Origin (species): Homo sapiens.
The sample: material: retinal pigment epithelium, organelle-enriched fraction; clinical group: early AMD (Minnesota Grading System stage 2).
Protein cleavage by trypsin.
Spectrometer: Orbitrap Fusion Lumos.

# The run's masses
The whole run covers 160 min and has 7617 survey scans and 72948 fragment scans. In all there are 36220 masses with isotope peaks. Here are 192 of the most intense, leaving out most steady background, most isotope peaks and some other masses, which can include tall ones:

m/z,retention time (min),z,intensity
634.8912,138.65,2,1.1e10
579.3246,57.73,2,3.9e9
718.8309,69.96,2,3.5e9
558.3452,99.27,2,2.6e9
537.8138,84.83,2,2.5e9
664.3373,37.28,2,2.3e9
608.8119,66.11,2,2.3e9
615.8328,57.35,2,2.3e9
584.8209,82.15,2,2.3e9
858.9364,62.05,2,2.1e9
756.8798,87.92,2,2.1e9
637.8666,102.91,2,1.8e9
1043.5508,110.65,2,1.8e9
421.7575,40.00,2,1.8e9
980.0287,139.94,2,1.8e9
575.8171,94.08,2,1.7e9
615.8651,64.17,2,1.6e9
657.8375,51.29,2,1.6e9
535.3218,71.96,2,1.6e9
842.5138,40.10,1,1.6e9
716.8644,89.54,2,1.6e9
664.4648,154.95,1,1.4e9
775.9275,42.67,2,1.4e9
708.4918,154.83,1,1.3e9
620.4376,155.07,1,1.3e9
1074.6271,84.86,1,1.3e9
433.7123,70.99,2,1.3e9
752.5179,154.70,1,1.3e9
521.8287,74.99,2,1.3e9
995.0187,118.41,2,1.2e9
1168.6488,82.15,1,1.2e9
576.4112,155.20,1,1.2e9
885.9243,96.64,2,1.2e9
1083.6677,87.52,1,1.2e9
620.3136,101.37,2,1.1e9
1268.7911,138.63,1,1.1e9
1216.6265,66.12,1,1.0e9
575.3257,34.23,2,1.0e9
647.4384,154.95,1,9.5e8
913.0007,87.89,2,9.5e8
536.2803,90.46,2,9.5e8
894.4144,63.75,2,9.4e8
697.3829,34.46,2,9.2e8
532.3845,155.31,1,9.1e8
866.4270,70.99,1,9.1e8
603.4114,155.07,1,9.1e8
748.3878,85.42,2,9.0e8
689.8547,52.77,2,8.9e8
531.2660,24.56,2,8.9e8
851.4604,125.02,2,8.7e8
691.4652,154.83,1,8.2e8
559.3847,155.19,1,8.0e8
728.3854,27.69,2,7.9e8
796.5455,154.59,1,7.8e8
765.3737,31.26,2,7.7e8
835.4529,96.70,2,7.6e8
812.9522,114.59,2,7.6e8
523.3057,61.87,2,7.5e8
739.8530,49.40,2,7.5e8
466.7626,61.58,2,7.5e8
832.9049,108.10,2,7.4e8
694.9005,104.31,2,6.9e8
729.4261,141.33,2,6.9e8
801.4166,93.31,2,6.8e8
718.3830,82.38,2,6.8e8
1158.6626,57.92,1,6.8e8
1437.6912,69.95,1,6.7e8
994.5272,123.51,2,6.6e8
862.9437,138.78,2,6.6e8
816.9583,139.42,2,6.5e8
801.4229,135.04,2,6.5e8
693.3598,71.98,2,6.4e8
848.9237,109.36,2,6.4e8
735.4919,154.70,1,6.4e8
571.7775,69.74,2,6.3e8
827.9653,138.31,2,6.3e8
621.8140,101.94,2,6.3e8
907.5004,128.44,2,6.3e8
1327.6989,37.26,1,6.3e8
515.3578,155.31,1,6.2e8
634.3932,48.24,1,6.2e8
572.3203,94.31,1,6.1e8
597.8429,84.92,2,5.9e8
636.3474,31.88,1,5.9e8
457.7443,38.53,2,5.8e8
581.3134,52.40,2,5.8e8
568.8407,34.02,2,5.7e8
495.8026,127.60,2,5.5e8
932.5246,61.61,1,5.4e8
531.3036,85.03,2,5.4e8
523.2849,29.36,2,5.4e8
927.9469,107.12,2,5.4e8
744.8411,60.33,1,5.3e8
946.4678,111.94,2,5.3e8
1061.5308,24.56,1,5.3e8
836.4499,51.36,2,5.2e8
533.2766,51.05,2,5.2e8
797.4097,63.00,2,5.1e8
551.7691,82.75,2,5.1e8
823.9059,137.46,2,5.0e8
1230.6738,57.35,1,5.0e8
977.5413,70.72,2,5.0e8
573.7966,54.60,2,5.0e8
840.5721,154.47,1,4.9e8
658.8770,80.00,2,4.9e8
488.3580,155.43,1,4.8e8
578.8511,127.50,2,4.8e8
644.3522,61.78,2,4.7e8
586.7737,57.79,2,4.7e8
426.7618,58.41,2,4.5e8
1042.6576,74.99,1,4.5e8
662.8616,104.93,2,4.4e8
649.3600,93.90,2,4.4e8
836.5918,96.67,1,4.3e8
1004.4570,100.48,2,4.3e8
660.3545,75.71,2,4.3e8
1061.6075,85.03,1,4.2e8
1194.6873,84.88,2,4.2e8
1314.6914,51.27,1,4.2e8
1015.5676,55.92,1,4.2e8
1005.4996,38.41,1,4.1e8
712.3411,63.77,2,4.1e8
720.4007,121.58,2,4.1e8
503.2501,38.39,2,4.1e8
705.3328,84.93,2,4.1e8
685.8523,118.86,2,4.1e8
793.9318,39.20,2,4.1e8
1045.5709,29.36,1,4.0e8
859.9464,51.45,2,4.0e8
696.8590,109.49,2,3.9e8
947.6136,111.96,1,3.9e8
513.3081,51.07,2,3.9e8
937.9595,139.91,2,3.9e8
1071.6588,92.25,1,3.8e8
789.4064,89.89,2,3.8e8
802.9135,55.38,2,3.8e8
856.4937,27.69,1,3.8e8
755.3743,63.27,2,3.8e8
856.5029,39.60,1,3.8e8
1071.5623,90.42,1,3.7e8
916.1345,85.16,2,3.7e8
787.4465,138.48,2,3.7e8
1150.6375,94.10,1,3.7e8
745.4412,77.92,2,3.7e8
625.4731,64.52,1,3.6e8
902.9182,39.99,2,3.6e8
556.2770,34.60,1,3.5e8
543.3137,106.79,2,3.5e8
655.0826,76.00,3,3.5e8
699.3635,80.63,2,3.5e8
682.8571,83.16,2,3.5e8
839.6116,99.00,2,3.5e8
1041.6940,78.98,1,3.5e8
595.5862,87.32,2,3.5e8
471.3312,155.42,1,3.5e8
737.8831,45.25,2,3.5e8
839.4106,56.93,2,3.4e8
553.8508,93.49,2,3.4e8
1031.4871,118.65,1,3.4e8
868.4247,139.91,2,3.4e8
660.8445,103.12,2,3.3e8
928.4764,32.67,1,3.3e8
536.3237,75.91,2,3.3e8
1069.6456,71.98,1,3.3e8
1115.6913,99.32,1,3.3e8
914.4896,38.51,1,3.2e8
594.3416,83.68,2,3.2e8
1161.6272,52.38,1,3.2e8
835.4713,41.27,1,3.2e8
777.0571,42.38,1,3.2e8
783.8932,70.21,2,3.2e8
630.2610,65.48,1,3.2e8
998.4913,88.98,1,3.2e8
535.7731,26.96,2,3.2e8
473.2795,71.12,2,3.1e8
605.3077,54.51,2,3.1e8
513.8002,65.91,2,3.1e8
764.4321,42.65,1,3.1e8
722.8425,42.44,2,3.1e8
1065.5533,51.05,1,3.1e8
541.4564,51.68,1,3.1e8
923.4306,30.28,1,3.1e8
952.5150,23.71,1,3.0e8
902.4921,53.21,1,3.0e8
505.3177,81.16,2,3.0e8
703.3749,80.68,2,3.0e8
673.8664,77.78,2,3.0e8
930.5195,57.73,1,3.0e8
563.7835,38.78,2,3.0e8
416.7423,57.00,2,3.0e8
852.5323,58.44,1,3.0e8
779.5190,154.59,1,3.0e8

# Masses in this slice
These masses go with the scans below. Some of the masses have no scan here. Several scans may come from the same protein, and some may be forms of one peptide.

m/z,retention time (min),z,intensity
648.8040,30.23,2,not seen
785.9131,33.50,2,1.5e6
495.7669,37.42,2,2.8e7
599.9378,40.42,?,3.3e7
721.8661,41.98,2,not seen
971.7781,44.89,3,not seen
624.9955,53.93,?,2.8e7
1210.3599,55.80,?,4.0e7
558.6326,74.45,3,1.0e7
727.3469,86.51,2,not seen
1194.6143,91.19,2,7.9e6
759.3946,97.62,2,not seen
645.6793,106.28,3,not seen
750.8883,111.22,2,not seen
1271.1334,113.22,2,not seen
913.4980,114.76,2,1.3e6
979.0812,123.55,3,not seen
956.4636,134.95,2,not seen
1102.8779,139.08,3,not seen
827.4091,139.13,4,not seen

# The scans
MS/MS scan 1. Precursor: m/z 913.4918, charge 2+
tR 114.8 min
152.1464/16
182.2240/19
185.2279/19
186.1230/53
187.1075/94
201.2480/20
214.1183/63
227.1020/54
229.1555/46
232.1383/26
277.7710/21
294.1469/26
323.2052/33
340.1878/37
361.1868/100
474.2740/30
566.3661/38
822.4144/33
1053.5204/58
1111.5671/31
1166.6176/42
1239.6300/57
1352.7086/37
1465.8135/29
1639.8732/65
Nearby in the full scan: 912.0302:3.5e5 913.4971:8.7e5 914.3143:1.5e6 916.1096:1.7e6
Peak assignments:
187.1075: y_2
1111.5671: y_10
1239.6300: y_12
1352.7086: y_13
1465.8135: y_14
214.1183: b_2
361.1868: b_3
474.2740: b_4
1639.8732: b_15
1166.6176: b_11-17
186.1230: a_2
Assignment: NVFIIGATNRPDIIDPA
Probability correct: 0.90
Next best: none in contention

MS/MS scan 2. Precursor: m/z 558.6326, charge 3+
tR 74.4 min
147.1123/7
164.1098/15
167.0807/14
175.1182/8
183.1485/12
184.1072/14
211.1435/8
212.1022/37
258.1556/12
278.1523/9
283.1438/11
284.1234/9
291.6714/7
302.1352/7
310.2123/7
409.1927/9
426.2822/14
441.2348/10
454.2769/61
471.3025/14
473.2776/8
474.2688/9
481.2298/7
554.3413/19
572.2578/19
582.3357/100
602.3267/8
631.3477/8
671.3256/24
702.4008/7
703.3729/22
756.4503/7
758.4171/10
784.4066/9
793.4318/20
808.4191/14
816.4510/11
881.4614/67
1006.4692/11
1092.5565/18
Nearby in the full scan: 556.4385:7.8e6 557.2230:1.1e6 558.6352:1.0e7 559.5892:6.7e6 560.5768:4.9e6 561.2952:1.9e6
Peak assignments:
147.1123: y_1
278.1523: y_2
409.1927: y_3
572.2578: y_4
671.3256: y_5
784.4066: y_6
881.4614: y_7
441.2348: y_7^2+
1092.5565: y_9
258.1556: b_2
454.2769: b_4
582.3357: b_5
291.6714: b_5^2+
793.4318: b_7
426.2822: a_4
554.3413: a_5
183.1485: internal-PI-28
184.1072: internal-PN-28
211.1435: internal-PI
212.1022: internal-PN
310.2123: internal-PIV
473.2776: internal-PIVY
Assignment: RTPVQPNPIVYMMK
Probability correct: 0.99
Next best: none in contention

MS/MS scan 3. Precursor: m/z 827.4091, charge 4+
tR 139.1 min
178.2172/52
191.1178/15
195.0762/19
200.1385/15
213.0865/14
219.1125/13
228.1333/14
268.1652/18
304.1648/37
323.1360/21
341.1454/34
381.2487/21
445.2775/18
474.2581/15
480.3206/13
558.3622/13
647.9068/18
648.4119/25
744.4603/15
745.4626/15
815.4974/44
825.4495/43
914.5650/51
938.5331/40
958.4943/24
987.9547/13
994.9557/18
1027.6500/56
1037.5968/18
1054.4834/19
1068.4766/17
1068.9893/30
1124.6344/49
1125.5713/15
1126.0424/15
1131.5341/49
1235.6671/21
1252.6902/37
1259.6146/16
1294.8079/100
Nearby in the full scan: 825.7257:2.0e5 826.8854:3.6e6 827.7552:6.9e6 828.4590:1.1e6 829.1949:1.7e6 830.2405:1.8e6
Peak assignments:
1131.5341: y_10
1259.6146: y_11
1068.9893: y_18^2+
219.1125: b_2
958.4943: b_9
191.1178: a_2
Assignment: AFVEQVANVVLYSSDYYVKPVAMEEAQEK
Probability correct: 0.60
Next best: anything else (0.40)

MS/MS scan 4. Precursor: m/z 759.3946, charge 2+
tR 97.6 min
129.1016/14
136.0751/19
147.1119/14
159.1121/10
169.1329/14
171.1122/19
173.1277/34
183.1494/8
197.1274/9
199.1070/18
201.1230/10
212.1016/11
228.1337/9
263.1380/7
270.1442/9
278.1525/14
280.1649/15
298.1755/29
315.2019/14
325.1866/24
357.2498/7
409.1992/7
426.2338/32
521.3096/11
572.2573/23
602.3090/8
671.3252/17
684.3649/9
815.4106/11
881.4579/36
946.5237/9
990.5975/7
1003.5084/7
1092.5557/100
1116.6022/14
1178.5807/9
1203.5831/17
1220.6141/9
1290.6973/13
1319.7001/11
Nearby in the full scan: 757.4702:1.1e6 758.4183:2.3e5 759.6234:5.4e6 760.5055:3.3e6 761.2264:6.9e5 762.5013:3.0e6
Relative to scan 2, the neutral mass is about 156.10 Da lighter. The peaks in common include scan 2's y_1, y_2, y_4, y_5, y_7 and y_9. Moved by the same mass: scan 2's b_4 to 298.1755 (b_3 here), b_5 to 426.2338 (b_4 here).
Peak assignments:
147.1119: y_1
278.1525: y_2
572.2573: y_4
671.3252: y_5
881.4579: y_7
1092.5557: y_9
1220.6141: y_10
199.1070: b_2
298.1755: b_3
426.2338: b_4
946.5237: b_9
129.1016: y_1-18
1203.5831: y_10-17
280.1649: b_3-18
171.1122: a_2
169.1329: internal-PV-28
197.1274: internal-PV
212.1016: internal-PN
228.1337: internal-VQ
263.1380: internal-VY
325.1866: internal-PVQ
521.3096: internal-PNPIV
136.0751: imm Y
Assignment: TPVQPNPIVYMMK
Probability correct: 0.99
Next best: none in contention

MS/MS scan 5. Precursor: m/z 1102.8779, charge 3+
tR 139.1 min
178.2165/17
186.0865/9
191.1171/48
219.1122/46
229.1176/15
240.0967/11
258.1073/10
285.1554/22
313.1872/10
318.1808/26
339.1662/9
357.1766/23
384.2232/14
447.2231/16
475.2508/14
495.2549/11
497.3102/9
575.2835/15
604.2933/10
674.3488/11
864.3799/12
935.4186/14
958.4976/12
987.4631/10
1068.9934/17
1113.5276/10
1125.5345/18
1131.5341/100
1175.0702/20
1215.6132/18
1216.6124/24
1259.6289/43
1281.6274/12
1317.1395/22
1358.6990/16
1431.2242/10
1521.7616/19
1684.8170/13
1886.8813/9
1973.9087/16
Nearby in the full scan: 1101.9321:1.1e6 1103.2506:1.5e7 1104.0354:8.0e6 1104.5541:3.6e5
Peak assignments:
475.2508: y_4
604.2933: y_5
864.3799: y_7
935.4186: y_8
1131.5341: y_10
1259.6289: y_11
1358.6990: y_12
1521.7616: y_13
1684.8170: y_14
1886.8813: y_16
1973.9087: y_17
987.4631: y_17^2+
1068.9934: y_18^2+
1125.5345: y_19^2+
1175.0702: y_20^2+
1281.6274: y_22^2+
1317.1395: y_23^2+
219.1122: b_2
318.1808: b_3
447.2231: b_4
575.2835: b_5
674.3488: b_6
958.4976: b_9
1113.5276: y_10-18
191.1171: a_2
186.0865: internal-AN
229.1176: internal-VE
240.0967: internal-EQ-18
258.1073: internal-EQ
285.1554: internal-VAN
313.1872: internal-NVV
339.1662: internal-VEQ-18
357.1766: internal-VEQ
384.2232: internal-VANV
Assignment: AFVEQVANVVLYSSDYYVKPVAMEEAQEK
Probability correct: 0.99
Next best: none in contention

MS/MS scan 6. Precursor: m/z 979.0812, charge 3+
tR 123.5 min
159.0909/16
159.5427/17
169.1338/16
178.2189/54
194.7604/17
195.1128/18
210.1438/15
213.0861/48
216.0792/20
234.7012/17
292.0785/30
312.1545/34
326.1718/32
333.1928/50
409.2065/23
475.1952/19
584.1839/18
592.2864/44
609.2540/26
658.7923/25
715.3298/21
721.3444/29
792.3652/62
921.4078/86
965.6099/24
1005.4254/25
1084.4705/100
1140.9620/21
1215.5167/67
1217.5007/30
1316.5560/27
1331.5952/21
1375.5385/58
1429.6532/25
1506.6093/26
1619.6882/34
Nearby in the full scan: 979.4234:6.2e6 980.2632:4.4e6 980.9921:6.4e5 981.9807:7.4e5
Peak assignments:
333.1928: y_2
592.2864: y_4
721.3444: y_5
792.3652: y_6
921.4078: y_7
1084.4705: y_8
1215.5167: y_9
1375.5385: y_10
1506.6093: y_11
1619.6882: y_12
1140.9620: y_17^2+
312.1545: b_3
1316.5560: b_11
658.7923: b_11^2+
1429.6532: b_12
715.3298: b_12^2+
169.1338: a_2
213.0861: internal-PD
292.0785: internal-MC[+57.0215]
326.1718: internal-PDI
584.1839: internal-C[+57.0215]MYE
159.0909: imm W
Assignment: VPDITEC[+57.0215]KEEDIMC[+57.0215]MYEAEMQWK
Probability correct: 0.99
Next best: none in contention

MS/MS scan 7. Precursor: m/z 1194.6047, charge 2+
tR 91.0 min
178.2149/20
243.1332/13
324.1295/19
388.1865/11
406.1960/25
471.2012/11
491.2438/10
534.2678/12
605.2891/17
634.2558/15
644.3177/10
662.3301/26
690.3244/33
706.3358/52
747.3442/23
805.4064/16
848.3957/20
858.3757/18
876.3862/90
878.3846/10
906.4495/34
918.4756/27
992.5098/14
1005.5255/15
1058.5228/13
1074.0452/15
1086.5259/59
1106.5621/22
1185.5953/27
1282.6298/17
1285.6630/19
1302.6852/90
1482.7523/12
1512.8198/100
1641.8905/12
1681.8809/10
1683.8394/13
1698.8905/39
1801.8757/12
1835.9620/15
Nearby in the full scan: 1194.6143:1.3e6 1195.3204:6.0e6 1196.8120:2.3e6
Peak assignments:
491.2438: y_4
605.2891: y_5
706.3358: y_6
805.4064: y_7
906.4495: y_8
1005.5255: y_9
1106.5621: y_10
1302.6852: y_12
1512.8198: y_14
1641.8905: y_15
1698.8905: y_16
1835.9620: y_17
918.4756: y_17^2+
243.1332: b_2
406.1960: b_3
690.3244: b_5
747.3442: b_6
876.3862: b_7
1086.5259: b_9
1282.6298: b_11
1482.7523: b_13
1285.6630: y_12-17
1681.8809: y_16-17
388.1865: b_3-18
858.3757: b_7-18
662.3301: a_5
848.3957: a_7
1058.5228: a_9
1185.5953: precursor-18^2+
324.1295: internal-HGE
Assignment: EIYFHGEPIPVTVTVTNNTEK
Probability correct: 0.99
Next best: none in contention

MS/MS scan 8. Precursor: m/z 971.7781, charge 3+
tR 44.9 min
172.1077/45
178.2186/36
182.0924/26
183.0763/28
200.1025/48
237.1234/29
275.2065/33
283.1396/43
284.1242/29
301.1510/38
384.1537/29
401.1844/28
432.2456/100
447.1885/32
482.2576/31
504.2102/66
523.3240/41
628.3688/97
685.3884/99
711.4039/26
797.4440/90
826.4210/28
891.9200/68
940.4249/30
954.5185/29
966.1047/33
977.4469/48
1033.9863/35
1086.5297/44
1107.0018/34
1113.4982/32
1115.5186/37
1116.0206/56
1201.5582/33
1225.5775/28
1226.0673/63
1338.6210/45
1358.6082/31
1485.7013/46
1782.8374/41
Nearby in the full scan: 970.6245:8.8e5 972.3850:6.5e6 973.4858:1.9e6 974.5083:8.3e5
Peak assignments:
275.2065: y_2
523.3240: y_4
797.4440: y_6
1086.5297: y_9
1201.5582: y_10
1338.6210: y_11
1485.7013: y_12
1782.8374: y_15
891.9200: y_15^2+
977.4469: y_17^2+
1033.9863: y_18^2+
1115.5186: y_19^2+
1225.5775: y_21^2+
200.1025: b_2
301.1510: b_3
940.4249: y_16-17^2+
1107.0018: y_19-17^2+
182.0924: b_2-18
183.0763: b_2-17
283.1396: b_3-18
284.1242: b_3-17
447.1885: b_4-17
504.2102: b_5-17
1113.4982: b_10-18
172.1077: a_2
966.1047: precursor-17^3+
384.1537: internal-YGY
1116.0206: y_19^2+ M+1
Assignment: QATYGYYLGNPAEFHDSSDHHTFKK
Probability correct: 0.99
Next best: none in contention

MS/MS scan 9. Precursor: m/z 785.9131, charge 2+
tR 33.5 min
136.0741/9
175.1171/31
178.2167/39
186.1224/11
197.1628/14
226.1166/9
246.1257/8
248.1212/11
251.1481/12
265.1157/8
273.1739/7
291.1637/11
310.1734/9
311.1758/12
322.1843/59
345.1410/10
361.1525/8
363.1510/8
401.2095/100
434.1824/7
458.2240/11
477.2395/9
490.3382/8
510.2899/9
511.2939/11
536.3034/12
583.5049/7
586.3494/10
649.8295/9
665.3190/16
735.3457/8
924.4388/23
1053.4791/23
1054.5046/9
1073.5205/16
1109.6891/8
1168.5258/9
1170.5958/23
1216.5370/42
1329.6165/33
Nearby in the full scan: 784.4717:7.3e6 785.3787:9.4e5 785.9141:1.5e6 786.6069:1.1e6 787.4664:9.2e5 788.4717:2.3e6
Peak assignments:
175.1171: y_1
401.2095: y_3
924.4388: y_8
1053.4791: y_9
1216.5370: y_10
1329.6165: y_11
665.3190: y_11^2+
1170.5958: b_10
136.0741: imm Y
Assignment: KILYEGTHLDPER
Probability correct: 0.99
Next best: none in contention

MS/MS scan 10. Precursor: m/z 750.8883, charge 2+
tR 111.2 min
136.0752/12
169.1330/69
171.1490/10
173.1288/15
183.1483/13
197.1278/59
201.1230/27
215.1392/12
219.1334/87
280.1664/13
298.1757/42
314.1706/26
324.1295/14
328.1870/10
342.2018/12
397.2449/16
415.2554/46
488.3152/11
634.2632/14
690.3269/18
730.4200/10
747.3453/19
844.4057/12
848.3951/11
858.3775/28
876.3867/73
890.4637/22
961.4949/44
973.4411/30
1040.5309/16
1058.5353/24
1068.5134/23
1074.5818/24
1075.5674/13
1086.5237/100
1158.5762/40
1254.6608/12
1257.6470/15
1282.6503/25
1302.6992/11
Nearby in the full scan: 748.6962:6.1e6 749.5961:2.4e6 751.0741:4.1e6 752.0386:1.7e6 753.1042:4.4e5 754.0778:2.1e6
Compared with scan 7, the neutral mass is about 887.43 Da lighter. The peaks in common include that scan's b_5, b_6, b_7, b_9 and b_11. Moved by the same mass: scan 7's y_10 to 219.1334 (y_2 here), y_12 to 415.2554 (y_4 here).
Peak assignments:
219.1334: y_2
415.2554: y_4
690.3269: b_5
747.3453: b_6
876.3867: b_7
973.4411: b_8
1086.5237: b_9
1282.6503: b_11
201.1230: y_2-18
397.2449: y_4-18
858.3775: b_7-18
1068.5134: b_9-18
215.1392: a_2
848.3951: a_7
1058.5353: a_9
169.1330: internal-PV-28
197.1278: internal-PV
280.1664: internal-PVT-18
298.1757: internal-PVT
324.1295: internal-HGE
136.0752: imm Y
Assignment: EIYFHGEPIPVTV
Probability correct: 0.99
Next best: none in contention

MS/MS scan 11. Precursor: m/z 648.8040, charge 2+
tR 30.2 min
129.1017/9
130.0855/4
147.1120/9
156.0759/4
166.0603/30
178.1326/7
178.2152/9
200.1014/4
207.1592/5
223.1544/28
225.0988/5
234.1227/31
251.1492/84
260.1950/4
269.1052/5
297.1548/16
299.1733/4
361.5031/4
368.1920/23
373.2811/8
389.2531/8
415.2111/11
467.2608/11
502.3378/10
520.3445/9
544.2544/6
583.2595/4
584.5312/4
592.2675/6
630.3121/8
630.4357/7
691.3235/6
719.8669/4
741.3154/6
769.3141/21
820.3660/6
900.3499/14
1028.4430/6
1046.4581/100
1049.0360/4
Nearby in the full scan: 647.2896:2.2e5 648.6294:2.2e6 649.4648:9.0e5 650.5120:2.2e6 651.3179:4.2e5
Peak assignments:
147.1120: y_1
415.2111: y_3
544.2544: y_4
691.3235: y_5
820.3660: y_6
1046.4581: y_8
592.2675: y_9^2+
251.1492: b_2
129.1017: y_1-18
130.0855: y_1-17
1028.4430: y_8-18
583.2595: y_9-18^2+
223.1544: a_2
269.1052: internal-HM
769.3141: internal-PEEFEH
Assignment: LHPEEFEHMK
Probability correct: 0.99
Next best: none in contention

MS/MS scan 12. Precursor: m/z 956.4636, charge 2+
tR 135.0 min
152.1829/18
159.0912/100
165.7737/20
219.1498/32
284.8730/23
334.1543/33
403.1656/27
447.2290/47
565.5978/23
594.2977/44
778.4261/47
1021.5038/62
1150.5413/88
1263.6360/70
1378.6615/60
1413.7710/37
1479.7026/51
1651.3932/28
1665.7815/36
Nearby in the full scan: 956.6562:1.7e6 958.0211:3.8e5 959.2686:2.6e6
Peak assignments:
447.2290: y_4
594.2977: y_5
778.4261: y_7
1021.5038: y_9
1150.5413: y_10
1263.6360: y_11
1378.6615: y_12
1479.7026: y_13
1665.7815: y_14
219.1498: a_2
334.1543: internal-FW
159.0912: imm W
Assignment: VFWTDLENEAIFSANR
Probability correct: 0.99
Next best: none in contention

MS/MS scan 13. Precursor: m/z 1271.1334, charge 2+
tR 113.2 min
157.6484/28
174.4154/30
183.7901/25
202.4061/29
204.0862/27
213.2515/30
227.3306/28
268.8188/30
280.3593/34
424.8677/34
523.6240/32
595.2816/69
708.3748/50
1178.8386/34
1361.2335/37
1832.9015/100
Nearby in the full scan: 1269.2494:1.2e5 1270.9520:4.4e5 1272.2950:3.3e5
Peak assignments:
1832.9015: y_17
595.2816: b_5
708.3748: b_6
Assignment: SLQEHLPDVVVYNAGTDILEGDR at M+1
Probability correct: 0.60
Next best: anything else (0.40)

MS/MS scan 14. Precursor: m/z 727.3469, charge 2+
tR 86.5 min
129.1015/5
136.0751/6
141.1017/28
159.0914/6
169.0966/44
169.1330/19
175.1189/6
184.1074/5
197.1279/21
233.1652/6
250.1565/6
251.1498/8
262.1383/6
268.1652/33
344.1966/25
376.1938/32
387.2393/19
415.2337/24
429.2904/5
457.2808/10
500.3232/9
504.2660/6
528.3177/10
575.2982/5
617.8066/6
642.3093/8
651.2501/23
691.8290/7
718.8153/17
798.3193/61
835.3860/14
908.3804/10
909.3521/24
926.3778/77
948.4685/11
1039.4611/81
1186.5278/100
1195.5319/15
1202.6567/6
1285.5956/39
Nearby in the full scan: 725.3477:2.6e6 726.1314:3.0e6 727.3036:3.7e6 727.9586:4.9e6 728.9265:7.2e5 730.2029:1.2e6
Peak assignments:
175.1189: y_1
376.1938: y_4
651.2501: y_6
798.3193: y_7
926.3778: y_8
1039.4611: y_9
1186.5278: y_10
1285.5956: y_11
691.8290: y_12^2+
169.0966: b_2
268.1652: b_3
415.2337: b_4
528.3177: b_5
909.3521: y_8-17
250.1565: b_3-18
141.1017: a_2
387.2393: a_4
500.3232: a_5
169.1330: internal-PV-28
197.1279: internal-PV
344.1966: internal-PVF
457.2808: internal-PVFL
Assignment: APVFLQFC[+57.0215]DSGGR
Probability correct: 0.99
Next best: none in contention

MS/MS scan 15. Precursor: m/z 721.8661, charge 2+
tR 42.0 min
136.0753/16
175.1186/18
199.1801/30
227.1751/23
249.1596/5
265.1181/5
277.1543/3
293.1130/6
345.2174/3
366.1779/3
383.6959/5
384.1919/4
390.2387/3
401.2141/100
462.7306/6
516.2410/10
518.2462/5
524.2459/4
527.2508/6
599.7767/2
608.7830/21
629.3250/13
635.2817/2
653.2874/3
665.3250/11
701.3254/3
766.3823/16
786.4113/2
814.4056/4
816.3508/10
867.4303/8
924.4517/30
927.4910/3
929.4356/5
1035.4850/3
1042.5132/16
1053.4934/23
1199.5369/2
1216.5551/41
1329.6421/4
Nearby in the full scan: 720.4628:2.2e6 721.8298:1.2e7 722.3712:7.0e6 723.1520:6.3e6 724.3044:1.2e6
Compared with scan 9, this peptide measures about 128.09 Da lighter. Shared peaks include scan 9's y_1, y_3, y_8, y_9, y_10, y_11 and y_11^2+. Shifted by that mass: that scan's b_10 to 1042.5132 (b_9 here).
Peak assignments:
175.1186: y_1
401.2141: y_3
516.2410: y_4
629.3250: y_5
766.3823: y_6
383.6959: y_6^2+
867.4303: y_7
924.4517: y_8
462.7306: y_8^2+
1053.4934: y_9
527.2508: y_9^2+
1216.5551: y_10
608.7830: y_10^2+
1329.6421: y_11
665.3250: y_11^2+
227.1751: b_2
390.2387: b_3
814.4056: b_7
927.4910: b_8
1042.5132: b_9
1035.4850: y_9-18
518.2462: y_9-18^2+
1199.5369: y_10-17
599.7767: y_10-18^2+
199.1801: a_2
786.4113: a_7
249.1596: internal-LY-28
265.1181: internal-YE-28
277.1543: internal-LY
293.1130: internal-YE
366.1779: internal-HLD
136.0753: imm Y
Assignment: ILYEGTHLDPER
Probability correct: 0.99
Next best: none in contention

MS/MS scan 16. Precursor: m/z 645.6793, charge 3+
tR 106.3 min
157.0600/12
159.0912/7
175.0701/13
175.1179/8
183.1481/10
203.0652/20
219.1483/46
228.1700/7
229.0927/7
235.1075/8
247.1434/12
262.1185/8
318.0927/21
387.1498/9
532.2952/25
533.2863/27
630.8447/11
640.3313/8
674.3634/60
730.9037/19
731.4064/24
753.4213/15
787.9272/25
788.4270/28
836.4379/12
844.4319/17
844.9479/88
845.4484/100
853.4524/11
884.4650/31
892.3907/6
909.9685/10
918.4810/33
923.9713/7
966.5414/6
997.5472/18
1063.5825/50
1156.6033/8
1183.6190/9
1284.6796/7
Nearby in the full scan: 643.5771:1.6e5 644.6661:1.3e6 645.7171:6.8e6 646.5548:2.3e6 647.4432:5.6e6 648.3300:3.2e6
Peak assignments:
175.1179: y_1
533.2863: y_4
844.4319: y_7
630.8447: y_10^2+
674.3634: y_11^2+
730.9037: y_12^2+
787.9272: y_13^2+
844.9479: y_14^2+
918.4810: y_15^2+
247.1434: b_2
836.4379: y_14-17^2+
909.9685: y_15-17^2+
219.1483: a_2
229.0927: internal-NN
235.1075: internal-SF
262.1185: internal-FN
731.4064: y_12^2+ M+1
788.4270: y_13^2+ M+1
845.4484: y_14^2+ M+1
Assignment: VFNNISFLRPVDVQMR
Probability correct: 0.99
Next best: none in contention
Another precursor seems to contribute: SDDFGQTWIMIQEHVK/3 at m/z 645.31, with b_2 203.0652, b_3 318.0927, y_6 753.4213, y_7 884.4650, y_8 997.5472, y_9 1183.6190, y_10 1284.6796

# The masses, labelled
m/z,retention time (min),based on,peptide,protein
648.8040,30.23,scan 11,LHPEEFEHMK,RCN1
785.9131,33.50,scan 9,KILYEGTHLDPER,COX20
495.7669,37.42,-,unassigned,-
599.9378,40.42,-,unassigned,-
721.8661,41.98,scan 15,ILYEGTHLDPER,COX20
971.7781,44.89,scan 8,QATYGYYLGNPAEFHDSSDHHTFKK,RCN1
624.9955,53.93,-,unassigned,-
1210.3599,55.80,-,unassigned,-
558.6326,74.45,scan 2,RTPVQPNPIVYMMK,NDUFB10
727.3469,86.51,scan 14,APVFLQFC[+57.0215]DSGGR,TMEM259
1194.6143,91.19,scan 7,EIYFHGEPIPVTVTVTNNTEK,SAG
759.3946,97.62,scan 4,TPVQPNPIVYMMK,NDUFB10
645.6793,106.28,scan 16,VFNNISFLRPVDVQMR,TBK1
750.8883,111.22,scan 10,EIYFHGEPIPVTV,SAG
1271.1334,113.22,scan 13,SLQEHLPDVVVYNAGTDILEGDR at M+1 (uncertain),"HDAC11, if the peptide is right"
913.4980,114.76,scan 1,NVFIIGATNRPDIIDPA,VCP
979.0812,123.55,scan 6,VPDITEC[+57.0215]KEEDIMC[+57.0215]MYEAEMQWK,NDUFB10
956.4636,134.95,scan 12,VFWTDLENEAIFSANR,LRP8
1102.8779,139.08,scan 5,AFVEQVANVVLYSSDYYVKPVAMEEAQEK,SAG
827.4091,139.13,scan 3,AFVEQVANVVLYSSDYYVKPVAMEEAQEK (uncertain),"SAG, if the peptide is right"

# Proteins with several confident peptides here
- Scans 2, 4 and 6: 3 peptides of NADH dehydrogenase [ubiquinone] 1 beta subcomplex subunit 10 (NDUFB10, O96000). These scans cover residues 16-29 and 65-87 of its 172 residues.
- Scans 5, 7 and 10: 3 peptides of S-arrestin (SAG, P10523). These scans cover residues 216-236 and 243-271 of its 405 residues. Scan 3 may belong here too.
- Scans 8 and 11: 2 peptides of Reticulocalbin-1 (RCN1, Q15293). These scans cover residues 142-166 and 195-204 of its 331 residues.
- Scans 9 and 15: 2 peptides of Cytochrome c oxidase assembly protein COX20, mitochondrial (COX20, Q5RI15). These scans cover residues 98-110 of its 118 residues.